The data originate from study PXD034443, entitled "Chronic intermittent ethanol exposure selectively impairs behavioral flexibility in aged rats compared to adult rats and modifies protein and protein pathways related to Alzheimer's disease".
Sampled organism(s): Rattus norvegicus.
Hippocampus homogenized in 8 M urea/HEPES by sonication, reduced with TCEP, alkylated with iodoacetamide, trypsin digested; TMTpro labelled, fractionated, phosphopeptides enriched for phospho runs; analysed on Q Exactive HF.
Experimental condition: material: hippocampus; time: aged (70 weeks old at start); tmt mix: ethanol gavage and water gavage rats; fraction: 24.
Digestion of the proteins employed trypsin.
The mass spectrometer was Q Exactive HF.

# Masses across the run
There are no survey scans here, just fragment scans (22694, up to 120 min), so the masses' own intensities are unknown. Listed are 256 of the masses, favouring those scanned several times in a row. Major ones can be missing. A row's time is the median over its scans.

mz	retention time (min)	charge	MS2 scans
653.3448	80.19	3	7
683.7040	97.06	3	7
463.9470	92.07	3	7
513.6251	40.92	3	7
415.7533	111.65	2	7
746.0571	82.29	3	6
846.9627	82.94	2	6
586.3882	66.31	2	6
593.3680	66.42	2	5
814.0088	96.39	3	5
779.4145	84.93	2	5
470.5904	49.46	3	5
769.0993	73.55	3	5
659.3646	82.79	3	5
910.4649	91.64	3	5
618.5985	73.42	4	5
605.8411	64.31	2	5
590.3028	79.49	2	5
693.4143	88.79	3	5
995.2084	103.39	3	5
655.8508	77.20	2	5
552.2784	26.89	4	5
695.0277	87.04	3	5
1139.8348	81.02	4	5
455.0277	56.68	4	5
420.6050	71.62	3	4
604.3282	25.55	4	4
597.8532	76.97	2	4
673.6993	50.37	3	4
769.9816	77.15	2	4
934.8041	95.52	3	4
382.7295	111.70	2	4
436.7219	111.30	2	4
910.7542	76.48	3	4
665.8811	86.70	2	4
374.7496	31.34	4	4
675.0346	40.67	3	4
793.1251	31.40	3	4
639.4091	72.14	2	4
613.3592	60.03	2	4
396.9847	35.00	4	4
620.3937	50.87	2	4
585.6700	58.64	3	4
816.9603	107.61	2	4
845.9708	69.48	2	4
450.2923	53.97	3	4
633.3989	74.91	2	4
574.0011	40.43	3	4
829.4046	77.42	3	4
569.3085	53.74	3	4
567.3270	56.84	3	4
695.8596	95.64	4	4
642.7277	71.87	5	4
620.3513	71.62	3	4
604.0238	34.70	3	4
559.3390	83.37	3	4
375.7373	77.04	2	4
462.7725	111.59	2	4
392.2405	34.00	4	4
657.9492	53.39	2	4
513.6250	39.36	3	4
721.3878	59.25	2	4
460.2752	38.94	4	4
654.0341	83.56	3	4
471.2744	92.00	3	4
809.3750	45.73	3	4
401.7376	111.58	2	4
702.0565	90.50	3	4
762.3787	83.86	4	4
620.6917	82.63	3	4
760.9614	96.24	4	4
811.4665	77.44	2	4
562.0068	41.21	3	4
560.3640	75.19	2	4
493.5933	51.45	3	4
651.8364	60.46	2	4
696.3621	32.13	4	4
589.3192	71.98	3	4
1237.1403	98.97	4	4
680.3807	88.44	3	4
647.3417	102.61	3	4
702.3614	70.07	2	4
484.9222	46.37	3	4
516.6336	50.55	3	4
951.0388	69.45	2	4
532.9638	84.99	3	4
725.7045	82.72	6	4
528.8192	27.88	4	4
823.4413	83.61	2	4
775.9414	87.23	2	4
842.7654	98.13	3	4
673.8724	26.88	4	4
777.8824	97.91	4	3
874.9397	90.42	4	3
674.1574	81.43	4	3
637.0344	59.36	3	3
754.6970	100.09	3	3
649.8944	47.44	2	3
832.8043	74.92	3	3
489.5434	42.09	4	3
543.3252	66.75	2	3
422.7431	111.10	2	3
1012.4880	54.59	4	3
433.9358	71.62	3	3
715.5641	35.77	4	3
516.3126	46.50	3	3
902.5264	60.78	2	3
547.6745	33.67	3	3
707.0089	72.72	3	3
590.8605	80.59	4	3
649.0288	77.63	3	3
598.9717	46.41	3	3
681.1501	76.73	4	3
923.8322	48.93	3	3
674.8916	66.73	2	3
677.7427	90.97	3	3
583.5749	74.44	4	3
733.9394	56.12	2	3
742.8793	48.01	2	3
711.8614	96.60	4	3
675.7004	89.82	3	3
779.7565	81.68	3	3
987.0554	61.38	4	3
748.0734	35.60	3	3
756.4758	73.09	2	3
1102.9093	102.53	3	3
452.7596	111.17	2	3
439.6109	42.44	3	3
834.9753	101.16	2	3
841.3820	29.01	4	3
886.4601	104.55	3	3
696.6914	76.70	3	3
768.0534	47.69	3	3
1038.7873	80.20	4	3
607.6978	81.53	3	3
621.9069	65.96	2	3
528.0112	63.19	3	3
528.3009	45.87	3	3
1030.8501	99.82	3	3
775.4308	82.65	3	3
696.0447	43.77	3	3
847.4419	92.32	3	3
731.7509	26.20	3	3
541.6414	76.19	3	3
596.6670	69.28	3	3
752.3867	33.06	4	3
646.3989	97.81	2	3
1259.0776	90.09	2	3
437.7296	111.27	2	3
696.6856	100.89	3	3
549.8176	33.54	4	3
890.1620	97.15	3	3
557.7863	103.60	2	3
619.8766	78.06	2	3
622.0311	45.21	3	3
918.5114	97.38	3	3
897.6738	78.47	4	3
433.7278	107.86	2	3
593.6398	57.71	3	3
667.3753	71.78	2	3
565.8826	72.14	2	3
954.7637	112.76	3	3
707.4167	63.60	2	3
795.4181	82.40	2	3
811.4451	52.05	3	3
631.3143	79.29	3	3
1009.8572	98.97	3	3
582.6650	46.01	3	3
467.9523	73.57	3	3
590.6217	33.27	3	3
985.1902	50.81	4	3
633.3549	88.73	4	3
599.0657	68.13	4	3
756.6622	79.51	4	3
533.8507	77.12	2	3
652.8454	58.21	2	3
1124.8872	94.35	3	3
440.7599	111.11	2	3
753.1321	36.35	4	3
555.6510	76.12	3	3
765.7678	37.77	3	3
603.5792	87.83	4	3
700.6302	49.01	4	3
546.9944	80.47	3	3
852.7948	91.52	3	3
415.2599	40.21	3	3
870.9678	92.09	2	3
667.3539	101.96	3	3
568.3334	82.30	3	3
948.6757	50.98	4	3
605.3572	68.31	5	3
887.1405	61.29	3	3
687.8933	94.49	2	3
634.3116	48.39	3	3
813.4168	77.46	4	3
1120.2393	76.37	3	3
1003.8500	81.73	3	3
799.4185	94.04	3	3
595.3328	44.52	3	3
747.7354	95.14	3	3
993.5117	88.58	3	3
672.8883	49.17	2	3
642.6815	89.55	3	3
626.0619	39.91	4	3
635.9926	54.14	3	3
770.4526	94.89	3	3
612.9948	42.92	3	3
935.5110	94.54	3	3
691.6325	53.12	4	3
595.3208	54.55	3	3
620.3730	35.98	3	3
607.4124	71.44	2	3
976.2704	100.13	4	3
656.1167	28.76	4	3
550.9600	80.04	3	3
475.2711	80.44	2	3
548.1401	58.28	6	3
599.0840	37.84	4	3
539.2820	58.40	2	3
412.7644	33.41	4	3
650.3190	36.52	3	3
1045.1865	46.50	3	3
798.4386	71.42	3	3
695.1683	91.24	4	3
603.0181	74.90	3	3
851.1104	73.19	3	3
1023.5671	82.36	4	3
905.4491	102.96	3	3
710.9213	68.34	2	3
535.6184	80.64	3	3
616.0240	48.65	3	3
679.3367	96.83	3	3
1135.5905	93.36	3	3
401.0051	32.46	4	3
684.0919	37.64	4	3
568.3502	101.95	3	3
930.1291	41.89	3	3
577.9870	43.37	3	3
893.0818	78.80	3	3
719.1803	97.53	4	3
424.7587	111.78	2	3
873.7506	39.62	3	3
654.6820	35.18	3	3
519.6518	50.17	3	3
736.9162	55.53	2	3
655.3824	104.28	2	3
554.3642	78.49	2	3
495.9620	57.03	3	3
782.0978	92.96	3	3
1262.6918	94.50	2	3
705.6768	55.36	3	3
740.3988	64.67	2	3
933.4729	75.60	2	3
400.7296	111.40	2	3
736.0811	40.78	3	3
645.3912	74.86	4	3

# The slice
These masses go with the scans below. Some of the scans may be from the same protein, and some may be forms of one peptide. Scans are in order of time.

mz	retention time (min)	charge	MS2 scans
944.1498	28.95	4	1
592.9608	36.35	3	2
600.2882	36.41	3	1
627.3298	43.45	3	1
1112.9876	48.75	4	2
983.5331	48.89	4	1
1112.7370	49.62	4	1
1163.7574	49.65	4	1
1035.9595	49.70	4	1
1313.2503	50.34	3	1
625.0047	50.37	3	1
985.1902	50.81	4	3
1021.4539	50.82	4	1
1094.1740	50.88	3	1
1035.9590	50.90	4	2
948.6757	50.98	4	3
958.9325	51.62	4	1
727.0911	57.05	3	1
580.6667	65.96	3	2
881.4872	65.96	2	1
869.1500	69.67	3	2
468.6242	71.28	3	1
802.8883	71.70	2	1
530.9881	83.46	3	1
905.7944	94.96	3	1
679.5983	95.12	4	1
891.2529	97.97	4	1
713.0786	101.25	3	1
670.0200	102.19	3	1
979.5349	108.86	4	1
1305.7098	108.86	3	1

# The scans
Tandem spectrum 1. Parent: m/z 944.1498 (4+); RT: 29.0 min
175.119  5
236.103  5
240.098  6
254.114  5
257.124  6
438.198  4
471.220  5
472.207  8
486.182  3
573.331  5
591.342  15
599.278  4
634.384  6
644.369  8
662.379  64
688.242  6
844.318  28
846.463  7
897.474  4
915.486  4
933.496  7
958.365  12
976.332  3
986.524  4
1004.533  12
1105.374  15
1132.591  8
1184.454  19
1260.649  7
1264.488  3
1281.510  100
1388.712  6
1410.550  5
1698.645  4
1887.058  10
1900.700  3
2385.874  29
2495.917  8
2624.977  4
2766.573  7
Peak assignments: 175.119 is y1 +R | 472.207 is y3 +C[+57.0215]H | 844.318 is y6 +PC[+57.0215]D | 958.365 is y7 +N | 1184.454 is y9 +PE | 1281.510 is y10 +P | 1410.550 is y11 +E | 1698.645 is y13 +C[+57.0215]Q | 1900.700 is y15 +SD | 2385.874 is y20 | 591.342 is b4 | 662.379 is b5 +A | 846.463 is b7 +PS | 933.496 is b8 +S | 1004.533 is b9 +A | 1132.591 is b10 +Q | 1260.649 is b11 +Q | 1388.712 is b12 +Q | 1264.488 is y10-NH3 | 2495.917 is y21-H2O | 2624.977 is y22-NH3 | 573.331 is b4-H2O | 644.369 is b5-H2O | 915.486 is b8-H2O | 986.524 is b9-H2O | 634.384 is a5 | 257.124 is QQ internal | 438.198 is PPEN internal | 471.220 is PSSAQ internal | 486.182 is PESGD internal | 599.278 is PSSAQQ internal
Top hit: [+304.2071]-AGGTAPSSAQQQPESGDSDC[+57.0215]QEPPENPC[+57.0215]DC[+57.0215]HR 99%

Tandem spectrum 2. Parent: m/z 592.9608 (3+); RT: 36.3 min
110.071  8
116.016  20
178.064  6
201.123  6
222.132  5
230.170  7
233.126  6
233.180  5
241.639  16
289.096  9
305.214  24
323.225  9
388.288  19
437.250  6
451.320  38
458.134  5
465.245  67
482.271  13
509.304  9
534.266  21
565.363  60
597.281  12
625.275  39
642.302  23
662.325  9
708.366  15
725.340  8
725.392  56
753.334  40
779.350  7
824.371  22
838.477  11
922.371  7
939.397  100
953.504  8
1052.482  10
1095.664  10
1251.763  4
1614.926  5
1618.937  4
Peak assignments: 451.320 is y1 +K[+304.2071] | 565.363 is y2 +N | 725.392 is y3 +C[+57.0215] | 838.477 is y4 +L | 953.504 is y5 +D | 465.245 is b1 +[+304.2071]-C[+57.0215] | 625.275 is b2 +C[+57.0215] | 753.334 is b3 +Q | 824.371 is b4 +A | 939.397 is b5 +D | 1052.482 is b6 +L | 708.366 is y3-NH3 | 922.371 is b5-NH3 | 437.250 is a1 | 597.281 is a2 | 725.340 is a3 | 289.096 is C[+57.0215]Q internal | 305.214 is cleaved tag
Top hit: [+304.2071]-C[+57.0215]C[+57.0215]QADLC[+57.0215]NK[+304.2071] 99%

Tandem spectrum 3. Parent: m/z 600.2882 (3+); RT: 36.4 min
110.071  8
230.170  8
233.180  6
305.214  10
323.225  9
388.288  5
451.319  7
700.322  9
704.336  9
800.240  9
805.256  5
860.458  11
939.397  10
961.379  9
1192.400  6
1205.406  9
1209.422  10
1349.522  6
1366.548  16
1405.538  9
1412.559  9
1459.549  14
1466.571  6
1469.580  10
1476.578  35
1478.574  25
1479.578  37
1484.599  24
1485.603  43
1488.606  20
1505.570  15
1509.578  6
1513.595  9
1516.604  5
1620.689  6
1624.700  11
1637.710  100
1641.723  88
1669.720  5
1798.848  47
Peak assignments: 451.319 is y1 +K[+304.2071] | 961.379 is b5 | 1798.848 is precursor | 305.214 is cleaved tag
Top hit: [+304.2071]-C[+57.0215]C[+57.0215]QADLC[+57.0215]NK[+304.2071], carrying a sodium ion in place of a proton (+21.982 Da) at an undetermined site 25% or something else 75%

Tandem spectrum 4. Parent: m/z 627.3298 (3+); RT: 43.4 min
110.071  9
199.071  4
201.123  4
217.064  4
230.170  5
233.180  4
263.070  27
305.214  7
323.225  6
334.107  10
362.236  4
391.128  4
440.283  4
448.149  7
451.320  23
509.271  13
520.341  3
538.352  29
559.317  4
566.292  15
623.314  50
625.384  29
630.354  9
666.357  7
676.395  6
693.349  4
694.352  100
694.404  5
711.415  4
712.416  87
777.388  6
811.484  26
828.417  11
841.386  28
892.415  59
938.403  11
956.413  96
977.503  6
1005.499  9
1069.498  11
Peak assignments: 451.320 is y1 +K[+304.2071] | 538.352 is y2 +S | 625.384 is y3 +S | 712.416 is y4 +S | 811.484 is y5 +V | 362.236 is b1 +[+304.2071]-G | 509.271 is b2 +M[+15.9949] | 566.292 is b3 +G | 623.314 is b4 +G | 694.352 is b5 +A | 841.386 is b6 +M[+15.9949] | 956.413 is b7 +D | 1069.498 is b8 +L | 520.341 is y2-H2O | 694.404 is y4-H2O | 559.317 is b4-CH4SO | 630.354 is b5-CH4SO | 777.388 is b6-CH4SO | 892.415 is b7-CH4SO | 938.403 is b7-H2O | 1005.499 is b8-CH4SO | 666.357 is a5 | 263.070 is M[+15.9949]D internal | 334.107 is AM[+15.9949]D internal | 391.128 is GAM[+15.9949]D internal | 305.214 is cleaved tag
Top hit: [+304.2071]-GM[+15.9949]GGAM[+15.9949]DLVSSSK[+304.2071] 99%

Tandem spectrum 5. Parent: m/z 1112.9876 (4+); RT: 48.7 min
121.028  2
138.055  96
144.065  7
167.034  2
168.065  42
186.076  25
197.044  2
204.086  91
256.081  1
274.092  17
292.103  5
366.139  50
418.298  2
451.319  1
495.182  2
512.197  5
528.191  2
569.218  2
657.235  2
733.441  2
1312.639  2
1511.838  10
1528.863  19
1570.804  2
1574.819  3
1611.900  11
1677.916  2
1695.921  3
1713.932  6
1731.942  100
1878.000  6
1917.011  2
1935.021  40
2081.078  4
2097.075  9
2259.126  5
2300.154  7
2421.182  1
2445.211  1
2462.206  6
Peak assignments: 451.319 is y1 +K[+304.2071] | 418.298 is b1 +[+304.2071]-L | 733.441 is b4 +SVE | 138.055 is oxonium HexNAc fragment | 144.065 is oxonium HexNAc fragment | 168.065 is oxonium HexNAc-2H2O | 186.076 is oxonium HexNAc-H2O | 204.086 is oxonium HexNAc | 274.092 is oxonium NeuAc-H2O | 292.103 is oxonium NeuAc | 366.139 is oxonium HexHexNAc | 512.197 is oxonium HexHexNAcFuc | 528.191 is oxonium Hex2HexNAc | 657.235 is oxonium HexHexNAcNeuAc | 1528.863 is Y0 | 1731.942 is Y1 | 1878.000 is Y1+Fuc | 1935.021 is Y2 | 2081.078 is Y2+Fuc | 2097.075 is Y3 | 2259.126 is Y4 | 2421.182 is Y5
Top hit: [+304.2071]-LSVEC[+57.0215]AN[+2919.0419]K[+304.2071] selected as M+1 90%

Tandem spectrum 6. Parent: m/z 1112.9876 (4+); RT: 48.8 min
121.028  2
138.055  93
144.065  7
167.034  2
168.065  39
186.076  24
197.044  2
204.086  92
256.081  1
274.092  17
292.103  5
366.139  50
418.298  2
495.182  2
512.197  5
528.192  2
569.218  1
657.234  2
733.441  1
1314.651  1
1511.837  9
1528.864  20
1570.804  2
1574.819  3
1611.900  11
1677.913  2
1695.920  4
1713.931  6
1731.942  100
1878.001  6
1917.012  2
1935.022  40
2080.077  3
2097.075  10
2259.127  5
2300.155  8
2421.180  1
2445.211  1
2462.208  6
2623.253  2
Peak assignments: 418.298 is b1 +[+304.2071]-L | 733.441 is b4 +SVE | 138.055 is oxonium HexNAc fragment | 144.065 is oxonium HexNAc fragment | 168.065 is oxonium HexNAc-2H2O | 186.076 is oxonium HexNAc-H2O | 204.086 is oxonium HexNAc | 274.092 is oxonium NeuAc-H2O | 292.103 is oxonium NeuAc | 366.139 is oxonium HexHexNAc | 512.197 is oxonium HexHexNAcFuc | 528.192 is oxonium Hex2HexNAc | 657.234 is oxonium HexHexNAcNeuAc | 1528.864 is Y0 | 1731.942 is Y1 | 1878.001 is Y1+Fuc | 1935.022 is Y2 | 2097.075 is Y3 | 2259.127 is Y4 | 2421.180 is Y5
Top hit: [+304.2071]-LSVEC[+57.0215]AN[+2919.0419]K[+304.2071] selected as M+1 90%

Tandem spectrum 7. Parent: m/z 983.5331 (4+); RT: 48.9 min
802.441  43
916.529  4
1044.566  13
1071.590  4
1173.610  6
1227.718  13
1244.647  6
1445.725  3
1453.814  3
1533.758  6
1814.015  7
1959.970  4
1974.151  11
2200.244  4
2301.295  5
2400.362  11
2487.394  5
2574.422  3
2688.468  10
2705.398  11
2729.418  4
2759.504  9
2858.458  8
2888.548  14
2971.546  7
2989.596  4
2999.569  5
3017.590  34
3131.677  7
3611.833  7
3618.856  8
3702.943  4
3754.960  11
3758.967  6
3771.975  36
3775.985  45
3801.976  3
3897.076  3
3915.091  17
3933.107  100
Peak assignments: 802.441 is y8 | 1044.566 is y10 +EI | 1173.610 is y11 +E | 1244.647 is y12 +A | 1445.725 is y14 +SN | 1227.718 is b6 | 1453.814 is b8 +PE | 2999.569 is b20-NH3
Top hit: [+304.2071]-SSTSQK[+304.2071]PESK[+304.2071]PETVSSNAEEIPSSVVASR 90%

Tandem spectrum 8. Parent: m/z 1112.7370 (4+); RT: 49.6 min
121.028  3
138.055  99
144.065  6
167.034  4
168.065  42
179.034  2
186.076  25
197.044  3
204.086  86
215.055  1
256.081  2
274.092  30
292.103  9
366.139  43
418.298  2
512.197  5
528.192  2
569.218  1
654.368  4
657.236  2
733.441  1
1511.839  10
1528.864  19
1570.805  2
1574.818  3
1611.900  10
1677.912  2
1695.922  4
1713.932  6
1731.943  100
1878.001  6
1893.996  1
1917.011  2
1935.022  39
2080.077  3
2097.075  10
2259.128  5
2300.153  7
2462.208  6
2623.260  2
Peak assignments: 418.298 is b1 +[+304.2071]-L | 733.441 is b4 +SVE | 138.055 is oxonium HexNAc fragment | 144.065 is oxonium HexNAc fragment | 168.065 is oxonium HexNAc-2H2O | 186.076 is oxonium HexNAc-H2O | 204.086 is oxonium HexNAc | 274.092 is oxonium NeuAc-H2O | 292.103 is oxonium NeuAc | 366.139 is oxonium HexHexNAc | 512.197 is oxonium HexHexNAcFuc | 528.192 is oxonium Hex2HexNAc | 657.236 is oxonium HexHexNAcNeuAc | 1528.864 is Y0 | 1731.943 is Y1 | 1878.001 is Y1+Fuc | 1935.022 is Y2 | 2097.075 is Y3 | 2259.128 is Y4
Top hit: [+304.2071]-LSVEC[+57.0215]AN[+2919.0419]K[+304.2071] 90%

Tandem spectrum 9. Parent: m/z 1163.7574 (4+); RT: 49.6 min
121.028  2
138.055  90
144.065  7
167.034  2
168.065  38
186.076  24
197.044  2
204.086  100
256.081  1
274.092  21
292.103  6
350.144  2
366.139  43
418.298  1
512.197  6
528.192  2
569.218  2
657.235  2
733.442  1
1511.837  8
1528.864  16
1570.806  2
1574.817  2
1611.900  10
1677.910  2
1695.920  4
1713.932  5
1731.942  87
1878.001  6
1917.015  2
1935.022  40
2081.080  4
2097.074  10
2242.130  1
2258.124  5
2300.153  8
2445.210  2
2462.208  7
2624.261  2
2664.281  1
Peak assignments: 418.298 is b1 +[+304.2071]-L | 733.442 is b4 +SVE | 138.055 is oxonium HexNAc fragment | 144.065 is oxonium HexNAc fragment | 168.065 is oxonium HexNAc-2H2O | 186.076 is oxonium HexNAc-H2O | 204.086 is oxonium HexNAc | 274.092 is oxonium NeuAc-H2O | 292.103 is oxonium NeuAc | 366.139 is oxonium HexHexNAc | 512.197 is oxonium HexHexNAcFuc | 528.192 is oxonium Hex2HexNAc | 657.235 is oxonium HexHexNAcNeuAc | 1528.864 is Y0 | 1731.942 is Y1 | 1878.001 is Y1+Fuc | 1935.022 is Y2 | 2081.080 is Y2+Fuc | 2097.074 is Y3
Top hit: [+304.2071]-LSVEC[+57.0215]AN[+3122.1213]K[+304.2071] selected as M+1 90%

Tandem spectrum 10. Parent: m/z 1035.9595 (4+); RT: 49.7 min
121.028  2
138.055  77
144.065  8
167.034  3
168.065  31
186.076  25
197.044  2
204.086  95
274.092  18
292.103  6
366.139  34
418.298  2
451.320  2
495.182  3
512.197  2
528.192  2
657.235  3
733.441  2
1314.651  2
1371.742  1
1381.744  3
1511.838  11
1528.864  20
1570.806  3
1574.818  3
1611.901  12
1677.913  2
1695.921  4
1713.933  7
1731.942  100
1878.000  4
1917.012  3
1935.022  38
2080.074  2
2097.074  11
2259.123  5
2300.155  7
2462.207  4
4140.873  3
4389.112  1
Peak assignments: 451.320 is y1 +K[+304.2071] | 418.298 is b1 +[+304.2071]-L | 733.441 is b4 +SVE | 138.055 is oxonium HexNAc fragment | 144.065 is oxonium HexNAc fragment | 168.065 is oxonium HexNAc-2H2O | 186.076 is oxonium HexNAc-H2O | 204.086 is oxonium HexNAc | 274.092 is oxonium NeuAc-H2O | 292.103 is oxonium NeuAc | 366.139 is oxonium HexHexNAc | 512.197 is oxonium HexHexNAcFuc | 528.192 is oxonium Hex2HexNAc | 657.235 is oxonium HexHexNAcNeuAc | 1528.864 is Y0 | 1731.942 is Y1 | 1878.000 is Y1+Fuc | 1935.022 is Y2 | 2097.074 is Y3 | 2259.123 is Y4
Top hit: [+304.2071]-LSVEC[+57.0215]ANK[+304.2071] carrying about 2612 Da of N-glycan of unsettled composition 90%

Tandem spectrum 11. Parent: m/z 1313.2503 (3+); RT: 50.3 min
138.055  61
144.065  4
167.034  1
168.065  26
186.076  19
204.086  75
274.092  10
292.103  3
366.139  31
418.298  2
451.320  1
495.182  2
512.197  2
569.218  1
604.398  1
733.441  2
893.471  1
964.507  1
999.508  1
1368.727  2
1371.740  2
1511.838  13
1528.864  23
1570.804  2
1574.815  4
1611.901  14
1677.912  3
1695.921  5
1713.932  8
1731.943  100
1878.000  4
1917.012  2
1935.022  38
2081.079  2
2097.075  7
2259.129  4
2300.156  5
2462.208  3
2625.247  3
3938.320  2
Peak assignments: 451.320 is y1 +K[+304.2071] | 418.298 is b1 +[+304.2071]-L | 604.398 is b3 +SV | 733.441 is b4 +E | 893.471 is b5 +C[+57.0215] | 964.507 is b6 +A | 138.055 is oxonium HexNAc fragment | 144.065 is oxonium HexNAc fragment | 168.065 is oxonium HexNAc-2H2O | 186.076 is oxonium HexNAc-H2O | 204.086 is oxonium HexNAc | 274.092 is oxonium NeuAc-H2O | 292.103 is oxonium NeuAc | 366.139 is oxonium HexHexNAc | 512.197 is oxonium HexHexNAcFuc | 1528.864 is Y0 | 1731.943 is Y1 | 1878.000 is Y1+Fuc | 1935.022 is Y2 | 2081.079 is Y2+Fuc | 2097.075 is Y3 | 2259.129 is Y4
Top hit: [+304.2071]-LSVEC[+57.0215]ANK[+304.2071] plus an N-glycan near 2409 Da; its composition is open 90%

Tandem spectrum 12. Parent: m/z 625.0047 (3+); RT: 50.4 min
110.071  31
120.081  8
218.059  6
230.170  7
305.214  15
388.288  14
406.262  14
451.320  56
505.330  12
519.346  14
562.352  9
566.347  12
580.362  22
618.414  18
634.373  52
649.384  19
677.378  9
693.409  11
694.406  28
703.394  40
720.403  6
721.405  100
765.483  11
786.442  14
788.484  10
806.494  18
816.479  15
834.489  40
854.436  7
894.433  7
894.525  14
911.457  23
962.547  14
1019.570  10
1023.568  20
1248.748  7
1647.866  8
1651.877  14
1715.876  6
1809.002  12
Peak assignments: 451.320 is y1 +K[+304.2071] | 580.362 is y2 +E | 694.406 is y3 +N | 854.436 is y4 +C[+57.0215] | 911.457 is y5 +G | 406.262 is b1 +[+304.2071]-T | 519.346 is b2 +L | 634.373 is b3 +D | 721.405 is b4 +S | 834.489 is b5 +L | 962.547 is b6 +Q | 1019.570 is b7 +G | 562.352 is y2-H2O | 677.378 is y3-NH3 | 894.433 is y5-NH3 | 703.394 is b4-H2O | 816.479 is b5-H2O | 693.409 is a4 | 806.494 is a5 | 218.059 is GC[+57.0215] internal | 305.214 is cleaved tag
Top hit: [+304.2071]-TLDSLQGC[+57.0215]NEK[+304.2071] 99%

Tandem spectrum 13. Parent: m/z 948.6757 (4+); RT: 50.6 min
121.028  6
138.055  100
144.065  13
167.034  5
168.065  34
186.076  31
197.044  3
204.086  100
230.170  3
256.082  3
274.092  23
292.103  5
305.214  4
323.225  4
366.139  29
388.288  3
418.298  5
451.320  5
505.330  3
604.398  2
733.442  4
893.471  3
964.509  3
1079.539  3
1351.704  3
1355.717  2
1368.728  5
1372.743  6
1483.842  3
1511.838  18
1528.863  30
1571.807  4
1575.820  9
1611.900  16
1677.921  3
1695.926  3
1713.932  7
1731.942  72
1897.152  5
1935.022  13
Peak assignments: 451.320 is y1 +K[+304.2071] | 418.298 is b1 +[+304.2071]-L | 505.330 is b2 +S | 604.398 is b3 +V | 733.442 is b4 +E | 893.471 is b5 +C[+57.0215] | 964.509 is b6 +A | 138.055 is oxonium HexNAc fragment | 144.065 is oxonium HexNAc fragment | 168.065 is oxonium HexNAc-2H2O | 186.076 is oxonium HexNAc-H2O | 204.086 is oxonium HexNAc | 274.092 is oxonium NeuAc-H2O | 292.103 is oxonium NeuAc | 366.139 is oxonium HexHexNAc | 1528.863 is Y0 | 1731.942 is Y1 | 1935.022 is Y2 | 305.214 is cleaved tag
Top hit: [+304.2071]-LSVEC[+57.0215]ANK[+304.2071], glycosylated (about 2263 Da of glycan, composition uncertain) 90%

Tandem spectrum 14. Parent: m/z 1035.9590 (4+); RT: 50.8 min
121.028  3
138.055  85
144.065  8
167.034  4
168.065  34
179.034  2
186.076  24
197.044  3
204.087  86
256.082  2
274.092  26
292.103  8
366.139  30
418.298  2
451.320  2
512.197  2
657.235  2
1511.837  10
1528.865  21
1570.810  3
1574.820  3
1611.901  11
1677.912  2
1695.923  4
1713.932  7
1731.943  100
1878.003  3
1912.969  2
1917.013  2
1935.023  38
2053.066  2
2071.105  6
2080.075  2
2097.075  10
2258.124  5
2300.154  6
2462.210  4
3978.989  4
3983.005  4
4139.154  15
Peak assignments: 451.320 is y1 +K[+304.2071] | 418.298 is b1 +[+304.2071]-L | 138.055 is oxonium HexNAc fragment | 144.065 is oxonium HexNAc fragment | 168.065 is oxonium HexNAc-2H2O | 186.076 is oxonium HexNAc-H2O | 204.087 is oxonium HexNAc | 274.092 is oxonium NeuAc-H2O | 292.103 is oxonium NeuAc | 366.139 is oxonium HexHexNAc | 512.197 is oxonium HexHexNAcFuc | 657.235 is oxonium HexHexNAcNeuAc | 1528.865 is Y0 | 1731.943 is Y1 | 1878.003 is Y1+Fuc | 1935.023 is Y2 | 2097.075 is Y3
Top hit: [+304.2071]-LSVEC[+57.0215]ANK[+304.2071] plus an N-glycan near 2612 Da; its composition is open 90%

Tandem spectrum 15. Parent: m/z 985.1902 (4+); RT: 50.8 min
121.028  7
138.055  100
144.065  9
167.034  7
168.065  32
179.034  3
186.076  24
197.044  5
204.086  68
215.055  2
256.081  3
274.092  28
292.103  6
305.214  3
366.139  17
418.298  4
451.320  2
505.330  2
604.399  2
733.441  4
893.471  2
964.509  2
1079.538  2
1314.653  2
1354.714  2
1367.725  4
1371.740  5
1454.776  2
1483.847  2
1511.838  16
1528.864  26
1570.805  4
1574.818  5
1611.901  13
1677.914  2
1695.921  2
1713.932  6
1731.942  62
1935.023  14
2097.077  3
Peak assignments: 451.320 is y1 +K[+304.2071] | 418.298 is b1 +[+304.2071]-L | 505.330 is b2 +S | 604.399 is b3 +V | 733.441 is b4 +E | 893.471 is b5 +C[+57.0215] | 964.509 is b6 +A | 138.055 is oxonium HexNAc fragment | 144.065 is oxonium HexNAc fragment | 168.065 is oxonium HexNAc-2H2O | 186.076 is oxonium HexNAc-H2O | 204.086 is oxonium HexNAc | 274.092 is oxonium NeuAc-H2O | 292.103 is oxonium NeuAc | 366.139 is oxonium HexHexNAc | 1528.864 is Y0 | 1731.942 is Y1 | 1935.023 is Y2 | 2097.077 is Y3 | 305.214 is cleaved tag
Top hit: [+304.2071]-LSVEC[+57.0215]AN[+2407.8518]K[+304.2071] selected as M+1 90%

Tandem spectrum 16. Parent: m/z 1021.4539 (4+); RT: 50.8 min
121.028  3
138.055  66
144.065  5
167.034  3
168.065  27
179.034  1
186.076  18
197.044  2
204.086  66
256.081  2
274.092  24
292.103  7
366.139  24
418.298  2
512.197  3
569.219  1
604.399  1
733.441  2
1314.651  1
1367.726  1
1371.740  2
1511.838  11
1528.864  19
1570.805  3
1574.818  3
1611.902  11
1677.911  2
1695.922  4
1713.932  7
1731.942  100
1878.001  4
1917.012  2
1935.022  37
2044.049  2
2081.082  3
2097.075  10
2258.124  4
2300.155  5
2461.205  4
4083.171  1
Peak assignments: 418.298 is b1 +[+304.2071]-L | 604.399 is b3 +SV | 733.441 is b4 +E | 138.055 is oxonium HexNAc fragment | 144.065 is oxonium HexNAc fragment | 168.065 is oxonium HexNAc-2H2O | 186.076 is oxonium HexNAc-H2O | 204.086 is oxonium HexNAc | 274.092 is oxonium NeuAc-H2O | 292.103 is oxonium NeuAc | 366.139 is oxonium HexHexNAc | 512.197 is oxonium HexHexNAcFuc | 1528.864 is Y0 | 1731.942 is Y1 | 1878.001 is Y1+Fuc | 1935.022 is Y2 | 2081.082 is Y2+Fuc | 2097.075 is Y3
Top hit: [+304.2071]-LSVEC[+57.0215]AN[+2553.9097]K[+304.2071] 90%

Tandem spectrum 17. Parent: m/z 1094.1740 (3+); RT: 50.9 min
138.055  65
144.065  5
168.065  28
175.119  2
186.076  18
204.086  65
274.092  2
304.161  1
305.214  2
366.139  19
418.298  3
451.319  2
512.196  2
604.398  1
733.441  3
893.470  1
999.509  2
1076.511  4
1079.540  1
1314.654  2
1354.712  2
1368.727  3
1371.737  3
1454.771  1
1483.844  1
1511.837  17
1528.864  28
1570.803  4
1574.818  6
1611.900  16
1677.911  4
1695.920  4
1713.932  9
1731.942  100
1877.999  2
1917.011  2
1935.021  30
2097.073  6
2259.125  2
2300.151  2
Peak assignments: 451.319 is y1 +K[+304.2071] | 418.298 is b1 +[+304.2071]-L | 604.398 is b3 +SV | 733.441 is b4 +E | 893.470 is b5 +C[+57.0215] | 138.055 is oxonium HexNAc fragment | 144.065 is oxonium HexNAc fragment | 168.065 is oxonium HexNAc-2H2O | 186.076 is oxonium HexNAc-H2O | 204.086 is oxonium HexNAc | 274.092 is oxonium NeuAc-H2O | 366.139 is oxonium HexHexNAc | 1528.864 is Y0 | 1731.942 is Y1 | 1935.021 is Y2 | 2097.073 is Y3 | 2259.125 is Y4 | 305.214 is cleaved tag
Top hit: [+304.2071]-LSVEC[+57.0215]ANK[+304.2071], glycosylated (about 1752 Da of glycan, composition uncertain) 90%

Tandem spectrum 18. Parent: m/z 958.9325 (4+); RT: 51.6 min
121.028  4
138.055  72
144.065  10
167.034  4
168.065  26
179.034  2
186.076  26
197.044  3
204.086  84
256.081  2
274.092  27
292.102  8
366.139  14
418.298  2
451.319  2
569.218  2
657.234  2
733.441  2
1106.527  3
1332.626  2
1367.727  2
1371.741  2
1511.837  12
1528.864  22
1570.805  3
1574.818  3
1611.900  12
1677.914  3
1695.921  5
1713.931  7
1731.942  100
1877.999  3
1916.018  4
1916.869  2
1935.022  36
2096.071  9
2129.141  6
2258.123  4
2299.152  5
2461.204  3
Peak assignments: 451.319 is y1 +K[+304.2071] | 418.298 is b1 +[+304.2071]-L | 733.441 is b4 +SVE | 138.055 is oxonium HexNAc fragment | 144.065 is oxonium HexNAc fragment | 168.065 is oxonium HexNAc-2H2O | 186.076 is oxonium HexNAc-H2O | 204.086 is oxonium HexNAc | 274.092 is oxonium NeuAc-H2O | 292.102 is oxonium NeuAc | 366.139 is oxonium HexHexNAc | 657.234 is oxonium HexHexNAcNeuAc | 1528.864 is Y0 | 1731.942 is Y1 | 1877.999 is Y1+Fuc | 1935.022 is Y2
Top hit: [+304.2071]-LSVEC[+57.0215]AN[+2303.8409]K[+304.2071] 90%

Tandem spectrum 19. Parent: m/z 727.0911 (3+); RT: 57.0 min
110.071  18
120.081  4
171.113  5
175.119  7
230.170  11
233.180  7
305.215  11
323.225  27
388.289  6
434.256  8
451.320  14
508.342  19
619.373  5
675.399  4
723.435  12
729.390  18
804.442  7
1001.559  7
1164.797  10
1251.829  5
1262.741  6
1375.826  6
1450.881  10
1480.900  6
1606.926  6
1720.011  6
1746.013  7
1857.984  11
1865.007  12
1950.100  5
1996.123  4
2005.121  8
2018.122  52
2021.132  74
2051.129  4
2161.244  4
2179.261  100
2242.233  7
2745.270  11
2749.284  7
Peak assignments: 175.119 is y1 +R | 729.390 is y6 | 1262.741 is y8 +TK[+304.2071] | 1375.826 is y9 +L | 1746.013 is y12 +LQE | 434.256 is b1 +[+304.2071]-E | 675.399 is b3 +LQ | 804.442 is b4 +E | 1450.881 is b7 +LTK[+304.2071] | 2005.121 is b12 | 1001.559 is b6-NH3 | 2179.261 is precursor | 305.215 is cleaved tag
Top hit: [+304.2071]-ELQELTK[+304.2071]PQELSR 99%

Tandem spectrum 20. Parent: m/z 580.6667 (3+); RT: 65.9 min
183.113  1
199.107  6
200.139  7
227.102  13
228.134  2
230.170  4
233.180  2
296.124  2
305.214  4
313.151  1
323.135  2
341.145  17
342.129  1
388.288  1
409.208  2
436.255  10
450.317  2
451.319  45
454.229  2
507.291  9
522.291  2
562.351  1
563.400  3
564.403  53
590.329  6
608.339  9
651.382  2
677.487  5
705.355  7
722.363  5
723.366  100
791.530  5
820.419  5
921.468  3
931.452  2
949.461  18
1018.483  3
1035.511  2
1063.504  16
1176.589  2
Peak assignments: 451.319 is y1 +K[+304.2071] | 564.403 is y2 +I | 677.487 is y3 +I | 791.530 is y4 +N | 436.255 is b1 +[+304.2071]-M | 507.291 is b2 +A | 608.339 is b3 +T | 723.366 is b4 +D | 820.419 is b5 +P | 949.461 is b6 +E | 1063.504 is b7 +N | 1176.589 is b8 +I | 590.329 is b3-H2O | 705.355 is b4-H2O | 931.452 is b6-H2O | 921.468 is a6 | 1035.511 is a7 | 199.107 is PE-CO internal | 200.139 is NI-CO internal | 227.102 is PE internal | 228.134 is NI internal | 323.135 is PEN-H2O internal | 341.145 is PEN internal | 342.129 is DPE internal | 454.229 is PENI internal | 305.214 is cleaved tag
Top hit: [+304.2071]-MATDPENIIK[+304.2071] 99%

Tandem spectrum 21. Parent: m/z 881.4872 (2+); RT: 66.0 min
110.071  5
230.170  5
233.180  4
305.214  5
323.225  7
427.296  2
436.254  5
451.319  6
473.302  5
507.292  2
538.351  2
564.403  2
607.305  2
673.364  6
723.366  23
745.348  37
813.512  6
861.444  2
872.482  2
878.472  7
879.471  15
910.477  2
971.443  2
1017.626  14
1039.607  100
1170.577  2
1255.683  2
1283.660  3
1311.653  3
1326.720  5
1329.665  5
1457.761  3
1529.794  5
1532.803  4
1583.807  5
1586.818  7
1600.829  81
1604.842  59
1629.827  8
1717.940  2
Against scan 20, this peptide measures about 21.98 Da heavier. Shared peaks include scan 20's b1, b2, b4, y1 and y2. Moved by the same mass: that scan's b6 to 971.443.
Peak assignments: 451.319 is y1 +K[+304.2071] | 564.403 is y2 +I | 1039.607 is y6 | 1255.683 is y8 +TD | 1326.720 is y9 +A | 436.254 is b1 +[+304.2071]-M | 507.292 is b2 +A | 723.366 is b4 +TD | 971.443 is b6 +PE[+21.9819] | 1311.653 is b9 +NII | 1283.660 is a9 | 872.482 is precursor-H2O^2+ | 305.214 is cleaved tag
Top hit: [+304.2071]-MATDPENIIK[+304.2071], carrying a sodium ion in place of a proton (+21.982 Da) at an undetermined site 90%

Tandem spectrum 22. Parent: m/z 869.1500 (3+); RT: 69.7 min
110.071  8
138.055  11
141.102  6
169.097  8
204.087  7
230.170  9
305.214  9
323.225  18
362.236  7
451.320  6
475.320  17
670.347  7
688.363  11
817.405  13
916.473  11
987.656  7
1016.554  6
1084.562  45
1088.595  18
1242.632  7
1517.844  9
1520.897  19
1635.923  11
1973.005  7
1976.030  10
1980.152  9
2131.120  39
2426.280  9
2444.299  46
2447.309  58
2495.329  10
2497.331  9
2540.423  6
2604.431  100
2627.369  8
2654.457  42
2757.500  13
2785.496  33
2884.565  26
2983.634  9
Peak assignments: 1088.595 is y10 | 1520.897 is y11 +K[+304.2071] | 1635.923 is y12 +D | 2131.120 is y17 | 362.236 is b1 +[+304.2071]-G | 475.320 is b2 +L | 1517.844 is b9 | 305.214 is cleaved tag
Top hit: [+304.2071]-GLPGPEDDK[+304.2071]PTVISELSSR 90%

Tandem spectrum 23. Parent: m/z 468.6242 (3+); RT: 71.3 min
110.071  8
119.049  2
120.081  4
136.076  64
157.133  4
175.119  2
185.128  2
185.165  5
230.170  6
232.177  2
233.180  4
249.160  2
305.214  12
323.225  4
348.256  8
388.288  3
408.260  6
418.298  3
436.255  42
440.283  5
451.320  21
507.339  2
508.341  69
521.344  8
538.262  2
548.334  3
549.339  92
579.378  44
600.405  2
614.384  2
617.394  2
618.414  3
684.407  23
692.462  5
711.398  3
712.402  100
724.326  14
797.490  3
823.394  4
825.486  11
Peak assignments: 451.320 is y1 +K[+304.2071] | 508.341 is y2 +G | 436.255 is b1 +[+304.2071]-M | 549.339 is b2 +I | 408.260 is a1 | 521.344 is a2 | 157.133 is IA-CO internal | 185.128 is IA internal | 136.076 is imm. Y | 305.214 is cleaved tag
Top hit: [+304.2071]-MIAIYGK[+304.2071] 20% or [+304.2071]-MIALYGK[+304.2071] 20% or something else 60%
Leucine and isoleucine cannot be told apart here.

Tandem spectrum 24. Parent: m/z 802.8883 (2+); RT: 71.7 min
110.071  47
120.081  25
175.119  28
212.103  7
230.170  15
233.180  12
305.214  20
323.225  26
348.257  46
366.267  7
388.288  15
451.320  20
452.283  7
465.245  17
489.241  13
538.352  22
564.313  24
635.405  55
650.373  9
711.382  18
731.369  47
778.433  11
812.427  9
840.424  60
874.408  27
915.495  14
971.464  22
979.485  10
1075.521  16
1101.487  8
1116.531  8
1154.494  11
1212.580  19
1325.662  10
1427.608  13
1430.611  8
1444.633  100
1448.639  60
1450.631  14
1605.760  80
Peak assignments: 175.119 is y1 +R | 489.241 is y4 +ANE | 731.369 is y6 +IE | 452.283 is b1 +[+304.2071]-F | 874.408 is b4 +C[+57.0215]FD | 1116.531 is b6 +IE | 120.081 is imm. F | 305.214 is cleaved tag
Top hit: [+304.2071]-FC[+57.0215]FDIEANER 90%

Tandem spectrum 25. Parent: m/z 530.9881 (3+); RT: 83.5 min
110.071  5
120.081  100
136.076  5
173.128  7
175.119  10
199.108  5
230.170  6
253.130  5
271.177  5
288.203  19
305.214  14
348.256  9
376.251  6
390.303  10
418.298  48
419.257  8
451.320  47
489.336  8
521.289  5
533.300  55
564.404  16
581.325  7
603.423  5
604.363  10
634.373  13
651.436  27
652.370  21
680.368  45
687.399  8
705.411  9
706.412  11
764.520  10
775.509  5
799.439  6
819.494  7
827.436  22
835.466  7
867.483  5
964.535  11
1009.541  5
Peak assignments: 451.320 is y1 +K[+304.2071] | 564.404 is y2 +L | 651.436 is y3 +S | 764.520 is y4 +L | 419.257 is b1 +[+304.2071]-N | 533.300 is b2 +N | 680.368 is b3 +F | 827.436 is b4 +F | 1009.541 is b6-H2O | 652.370 is a3 | 799.439 is a4 | 120.081 is imm. F | 305.214 is cleaved tag
Top hit: [+304.2071]-NNFFLSLK[+304.2071] 99%

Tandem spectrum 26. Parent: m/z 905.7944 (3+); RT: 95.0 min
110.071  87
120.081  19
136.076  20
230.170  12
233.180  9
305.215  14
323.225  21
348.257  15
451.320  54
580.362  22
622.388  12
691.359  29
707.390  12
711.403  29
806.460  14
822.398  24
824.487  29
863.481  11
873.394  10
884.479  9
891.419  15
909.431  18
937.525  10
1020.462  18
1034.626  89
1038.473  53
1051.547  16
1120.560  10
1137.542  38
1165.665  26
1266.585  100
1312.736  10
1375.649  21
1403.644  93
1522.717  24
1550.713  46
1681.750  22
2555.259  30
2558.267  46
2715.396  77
Peak assignments: 451.320 is y1 +K[+304.2071] | 580.362 is y2 +E | 711.403 is y3 +M | 824.487 is y4 +L | 1034.626 is y6 +PI | 1165.665 is y7 +M | 1312.736 is y8 +F | 691.359 is b4 | 822.398 is b5 +M | 909.431 is b6 +S | 1038.473 is b7 +E | 1137.542 is b8 +V | 1266.585 is b9 +E | 1403.644 is b10 +H | 1550.713 is b11 +F | 1681.750 is b12 +M | 891.419 is b6-H2O | 1020.462 is b7-H2O | 1375.649 is a10 | 1522.717 is a11 | 110.071 is imm. H | 120.081 is imm. F | 305.215 is cleaved tag
Top hit: [+304.2071]-GDVDMSEVEHFMPILMEK[+304.2071] 99%

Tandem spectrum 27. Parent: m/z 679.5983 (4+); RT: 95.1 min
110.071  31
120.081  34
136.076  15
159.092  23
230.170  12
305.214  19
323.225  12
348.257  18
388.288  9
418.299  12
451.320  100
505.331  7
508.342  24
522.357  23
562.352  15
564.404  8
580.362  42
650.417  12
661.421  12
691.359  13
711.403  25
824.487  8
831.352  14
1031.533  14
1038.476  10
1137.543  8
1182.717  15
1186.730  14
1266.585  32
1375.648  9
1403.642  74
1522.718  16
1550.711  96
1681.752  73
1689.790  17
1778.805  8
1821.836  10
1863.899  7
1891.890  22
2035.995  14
The same neutral mass as scan 26, at another charge and at about the same time. Recurring here: that scan's b9, b10, b11, b12, y1, y2, y3 and y4.
Peak assignments: 451.320 is y1 +K[+304.2071] | 580.362 is y2 +E | 711.403 is y3 +M | 824.487 is y4 +L | 691.359 is b4 | 1038.476 is b7 +MSE | 1137.543 is b8 +V | 1266.585 is b9 +E | 1403.642 is b10 +H | 1550.711 is b11 +F | 1681.752 is b12 +M | 1778.805 is b13 +P | 1891.890 is b14 +I | 562.352 is y2-H2O | 1375.648 is a10 | 1522.718 is a11 | 1863.899 is a14 | 110.071 is imm. H | 120.081 is imm. F | 305.214 is cleaved tag
Top hit: [+304.2071]-GDVDMSEVEHFMPILMEK[+304.2071] 99%

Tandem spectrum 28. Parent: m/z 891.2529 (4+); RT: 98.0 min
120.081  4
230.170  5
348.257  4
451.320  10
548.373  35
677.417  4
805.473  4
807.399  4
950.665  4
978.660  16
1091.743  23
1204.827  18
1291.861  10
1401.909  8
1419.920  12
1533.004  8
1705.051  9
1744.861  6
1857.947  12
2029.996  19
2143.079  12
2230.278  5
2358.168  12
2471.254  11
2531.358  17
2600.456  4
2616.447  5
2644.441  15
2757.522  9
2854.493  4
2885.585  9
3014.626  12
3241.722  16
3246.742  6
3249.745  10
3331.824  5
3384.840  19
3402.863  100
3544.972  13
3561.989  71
Peak assignments: -
Top hit: no confident match

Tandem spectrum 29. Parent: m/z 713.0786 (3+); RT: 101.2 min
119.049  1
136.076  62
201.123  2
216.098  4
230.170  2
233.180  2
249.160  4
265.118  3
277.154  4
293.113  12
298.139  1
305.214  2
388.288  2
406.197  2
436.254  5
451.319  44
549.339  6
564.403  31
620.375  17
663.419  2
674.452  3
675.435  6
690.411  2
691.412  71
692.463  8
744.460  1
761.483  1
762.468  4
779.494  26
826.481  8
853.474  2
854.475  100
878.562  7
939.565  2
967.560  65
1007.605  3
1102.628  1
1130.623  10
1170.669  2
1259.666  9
Peak assignments: 451.319 is y1 +K[+304.2071] | 564.403 is y2 +L | 692.463 is y3 +Q | 779.494 is y4 +S | 878.562 is y5 +V | 1007.605 is y6 +E | 1170.669 is y7 +Y | 436.254 is b1 +[+304.2071]-M | 549.339 is b2 +L | 620.375 is b3 +A | 691.412 is b4 +A | 854.475 is b5 +Y | 967.560 is b6 +L | 1130.623 is b7 +Y | 1259.666 is b8 +E | 674.452 is y3-H2O | 675.435 is y3-NH3 | 761.483 is y4-H2O | 762.468 is y4-NH3 | 663.419 is a4 | 826.481 is a5 | 939.565 is a6 | 1102.628 is a7 | 216.098 is SQ internal | 249.160 is YL-CO internal | 265.118 is YE-CO internal | 277.154 is YL internal | 293.113 is YE internal | 406.197 is LYE internal | 136.076 is imm. Y | 305.214 is cleaved tag
Top hit: [+304.2071]-MLAAYLYEVSQLK[+304.2071] 99%

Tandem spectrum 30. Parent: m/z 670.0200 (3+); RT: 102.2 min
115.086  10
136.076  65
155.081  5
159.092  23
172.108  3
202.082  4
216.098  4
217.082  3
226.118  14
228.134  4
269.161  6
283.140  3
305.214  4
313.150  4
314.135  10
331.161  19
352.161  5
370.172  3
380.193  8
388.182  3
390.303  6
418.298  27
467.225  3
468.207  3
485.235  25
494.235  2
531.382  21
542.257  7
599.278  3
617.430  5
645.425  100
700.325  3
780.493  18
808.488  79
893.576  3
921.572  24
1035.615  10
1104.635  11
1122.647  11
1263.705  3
Peak assignments: 331.161 is y3 +PQS | 388.182 is y4 +G | 485.235 is y5 +P | 542.257 is y6 +G | 599.278 is y7 +G | 700.325 is y8 +T | 418.298 is b1 +[+304.2071]-I | 531.382 is b2 +L | 645.425 is b3 +N | 808.488 is b4 +Y | 921.572 is b5 +L | 1035.615 is b6 +N | 1122.647 is b7 +S | 216.098 is y2-H2O | 217.082 is y2-NH3 | 313.150 is y3-H2O | 314.135 is y3-NH3 | 370.172 is y4-H2O | 467.225 is y5-H2O | 468.207 is y5-NH3 | 1104.635 is b7-H2O | 390.303 is a1 | 617.430 is a3 | 780.493 is a4 | 893.576 is a5 | 155.081 is GP internal | 202.082 is NS internal | 226.118 is PQ internal | 228.134 is LN internal | 283.140 is GPQ internal | 380.193 is PGPQ internal | 136.076 is imm. Y | 159.092 is imm. W | 305.214 is cleaved tag
Top hit: [+304.2071]-ILNYLNSWTGGPGPQS 99%

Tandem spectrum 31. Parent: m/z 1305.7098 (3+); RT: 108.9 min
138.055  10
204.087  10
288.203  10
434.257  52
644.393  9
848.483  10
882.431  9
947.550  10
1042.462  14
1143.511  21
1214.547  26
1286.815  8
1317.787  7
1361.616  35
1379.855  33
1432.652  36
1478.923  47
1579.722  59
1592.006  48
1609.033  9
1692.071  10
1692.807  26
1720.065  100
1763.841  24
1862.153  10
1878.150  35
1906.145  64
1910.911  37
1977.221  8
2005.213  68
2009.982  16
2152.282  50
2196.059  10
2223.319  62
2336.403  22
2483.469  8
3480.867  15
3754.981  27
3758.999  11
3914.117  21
Peak assignments: 288.203 is y2 +LR | 882.431 is y8 | 1042.462 is y9 +C[+57.0215] | 1143.511 is y10 +T | 1214.547 is y11 +A | 1361.616 is y12 +F | 1432.652 is y13 +A | 1579.722 is y14 +F | 1692.807 is y15 +I | 1763.841 is y16 +A | 1910.911 is y17 +F | 2009.982 is y18 +V | 2196.059 is y19 +W | 434.257 is b1 +[+304.2071]-E | 644.393 is b3 +PL | 848.483 is b5 +GF | 947.550 is b6 +V | 1379.855 is b7 +K[+304.2071] | 1478.923 is b8 +V | 1592.006 is b9 +L | 1720.065 is b10 +Q | 1906.145 is b11 +W | 2005.213 is b12 +V | 2152.282 is b13 +F | 2223.319 is b14 +A | 2336.403 is b15 +I | 2483.469 is b16 +F | 3480.867 is b26-H2O | 1692.071 is a10 | 1878.150 is a11 | 1977.221 is a12
Top hit: [+304.2071]-EPLGFVK[+304.2071]VLQWVFAIFAFATC[+57.0215]GSYTGELR 99%

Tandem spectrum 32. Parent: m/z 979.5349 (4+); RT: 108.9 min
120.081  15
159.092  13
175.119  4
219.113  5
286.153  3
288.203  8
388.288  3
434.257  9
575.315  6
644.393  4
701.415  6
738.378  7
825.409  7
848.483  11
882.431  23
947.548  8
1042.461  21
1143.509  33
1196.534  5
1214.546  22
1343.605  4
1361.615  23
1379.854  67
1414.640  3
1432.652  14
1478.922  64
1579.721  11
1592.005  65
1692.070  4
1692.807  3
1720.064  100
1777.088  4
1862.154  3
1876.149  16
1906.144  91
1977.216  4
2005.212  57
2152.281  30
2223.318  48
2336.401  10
Same neutral mass as scan 31, in a different charge state and at about the same time. Recurring here: that scan's y8, y9, y10, y11, y12, y13, y14 and y15.
Peak assignments: 175.119 is y1 +R | 288.203 is y2 +L | 575.315 is y5 +TGE | 738.378 is y6 +Y | 825.409 is y7 +S | 882.431 is y8 +G | 1042.461 is y9 +C[+57.0215] | 1143.509 is y10 +T | 1214.546 is y11 +A | 1361.615 is y12 +F | 1432.652 is y13 +A | 1579.721 is y14 +F | 1692.807 is y15 +I | 434.257 is b1 +[+304.2071]-E | 644.393 is b3 +PL | 701.415 is b4 +G | 848.483 is b5 +F | 947.548 is b6 +V | 1379.854 is b7 +K[+304.2071] | 1478.922 is b8 +V | 1592.005 is b9 +L | 1720.064 is b10 +Q | 1906.144 is b11 +W | 2005.212 is b12 +V | 2152.281 is b13 +F | 2223.318 is b14 +A | 2336.401 is b15 +I | 1196.534 is y11-H2O | 1343.605 is y12-H2O | 1414.640 is y13-H2O | 1692.070 is a10 | 1977.216 is a12 | 219.113 is FA internal | 286.153 is WV internal | 120.081 is imm. F | 159.092 is imm. W
Top hit: [+304.2071]-EPLGFVK[+304.2071]VLQWVFAIFAFATC[+57.0215]GSYTGELR 99%

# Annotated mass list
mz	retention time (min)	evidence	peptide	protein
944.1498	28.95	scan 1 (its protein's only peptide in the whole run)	[+304.2071]-AGGTAPSSAQQQPESGDSDC[+57.0215]QEPPENPC[+57.0215]DC[+57.0215]HR	Fbxl17 (rests on one peptide)
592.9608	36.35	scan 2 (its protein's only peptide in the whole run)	[+304.2071]-C[+57.0215]C[+57.0215]QADLC[+57.0215]NK[+304.2071]	Cd59 (rests on one peptide)
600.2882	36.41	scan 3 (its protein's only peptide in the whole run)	[+304.2071]-C[+57.0215]C[+57.0215]QADLC[+57.0215]NK[+304.2071] plus a sodium ion in place of a proton (+21.982 Da), site not determined (only a guess)	Cd59, if the peptide is right (rests on one peptide)
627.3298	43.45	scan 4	[+304.2071]-GM[+15.9949]GGAM[+15.9949]DLVSSSK[+304.2071]	Oxct1
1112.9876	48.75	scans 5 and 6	[+304.2071]-LSVEC[+57.0215]AN[+2919.0419]K[+304.2071] selected as M+1	Syp
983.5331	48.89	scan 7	[+304.2071]-SSTSQK[+304.2071]PESK[+304.2071]PETVSSNAEEIPSSVVASR	Ophn1
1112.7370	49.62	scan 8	[+304.2071]-LSVEC[+57.0215]AN[+2919.0419]K[+304.2071]	Syp
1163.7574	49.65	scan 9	[+304.2071]-LSVEC[+57.0215]AN[+3122.1213]K[+304.2071] selected as M+1	Syp
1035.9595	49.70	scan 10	[+304.2071]-LSVEC[+57.0215]ANK[+304.2071] carrying about 2612 Da of N-glycan of unsettled composition	Syp
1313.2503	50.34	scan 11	[+304.2071]-LSVEC[+57.0215]ANK[+304.2071] carrying about 2409 Da of N-glycan of unsettled composition	Syp
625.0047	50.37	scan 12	[+304.2071]-TLDSLQGC[+57.0215]NEK[+304.2071]	Astn1
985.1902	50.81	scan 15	[+304.2071]-LSVEC[+57.0215]AN[+2407.8518]K[+304.2071] selected as M+1	Syp
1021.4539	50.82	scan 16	[+304.2071]-LSVEC[+57.0215]AN[+2553.9097]K[+304.2071]	Syp
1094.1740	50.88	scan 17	[+304.2071]-LSVEC[+57.0215]ANK[+304.2071] plus an N-glycan near 1752 Da; its composition is open	Syp
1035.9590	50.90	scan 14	[+304.2071]-LSVEC[+57.0215]ANK[+304.2071] carrying about 2612 Da of N-glycan of unsettled composition	Syp
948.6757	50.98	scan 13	[+304.2071]-LSVEC[+57.0215]ANK[+304.2071], glycosylated (about 2263 Da of glycan, composition uncertain)	Syp
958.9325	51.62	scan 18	[+304.2071]-LSVEC[+57.0215]AN[+2303.8409]K[+304.2071]	Syp
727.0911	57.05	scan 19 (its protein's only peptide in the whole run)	[+304.2071]-ELQELTK[+304.2071]PQELSR	Xrcc5 (rests on one peptide)
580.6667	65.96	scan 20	[+304.2071]-MATDPENIIK[+304.2071]	Syp
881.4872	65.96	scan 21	[+304.2071]-MATDPENIIK[+304.2071] + a sodium ion in place of a proton (+21.982 Da) (site open)	Syp
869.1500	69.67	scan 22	[+304.2071]-GLPGPEDDK[+304.2071]PTVISELSSR	Shank3
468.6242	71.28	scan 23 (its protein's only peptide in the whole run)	[+304.2071]-MIAIYGK[+304.2071] (only a guess)	Slc44a4, if the peptide is right (rests on one peptide)
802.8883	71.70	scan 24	[+304.2071]-FC[+57.0215]FDIEANER	Ophn1
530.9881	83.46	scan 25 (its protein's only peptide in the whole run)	[+304.2071]-NNFFLSLK[+304.2071]	St8sia3 (rests on one peptide)
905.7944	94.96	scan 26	[+304.2071]-GDVDMSEVEHFMPILMEK[+304.2071]	Ap1m1
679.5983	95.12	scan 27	[+304.2071]-GDVDMSEVEHFMPILMEK[+304.2071]	Ap1m1
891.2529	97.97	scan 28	no label	-
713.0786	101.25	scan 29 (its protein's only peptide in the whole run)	[+304.2071]-MLAAYLYEVSQLK[+304.2071]	Cndp2 (rests on one peptide)
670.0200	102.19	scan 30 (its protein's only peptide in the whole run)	[+304.2071]-ILNYLNSWTGGPGPQS	Smim26 (rests on one peptide)
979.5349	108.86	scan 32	[+304.2071]-EPLGFVK[+304.2071]VLQWVFAIFAFATC[+57.0215]GSYTGELR	Syp
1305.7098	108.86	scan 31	[+304.2071]-EPLGFVK[+304.2071]VLQWVFAIFAFATC[+57.0215]GSYTGELR	Syp

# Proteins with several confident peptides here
- Scans 5, 6, 8, 9, 10, 11, 13, 14, 15, 16, 17, 18, 20, 21, 31 and 32: 3 peptides of Synaptophysin (Syp, P07825). These scans cover residues 18-54 and 164-173 of its 307 residues.
- Scans 7 and 24: 2 peptides of Oligophrenin-1 (Ophn1, P0CAX5). These scans cover residues 333-342 and 751-779 of its 802 residues.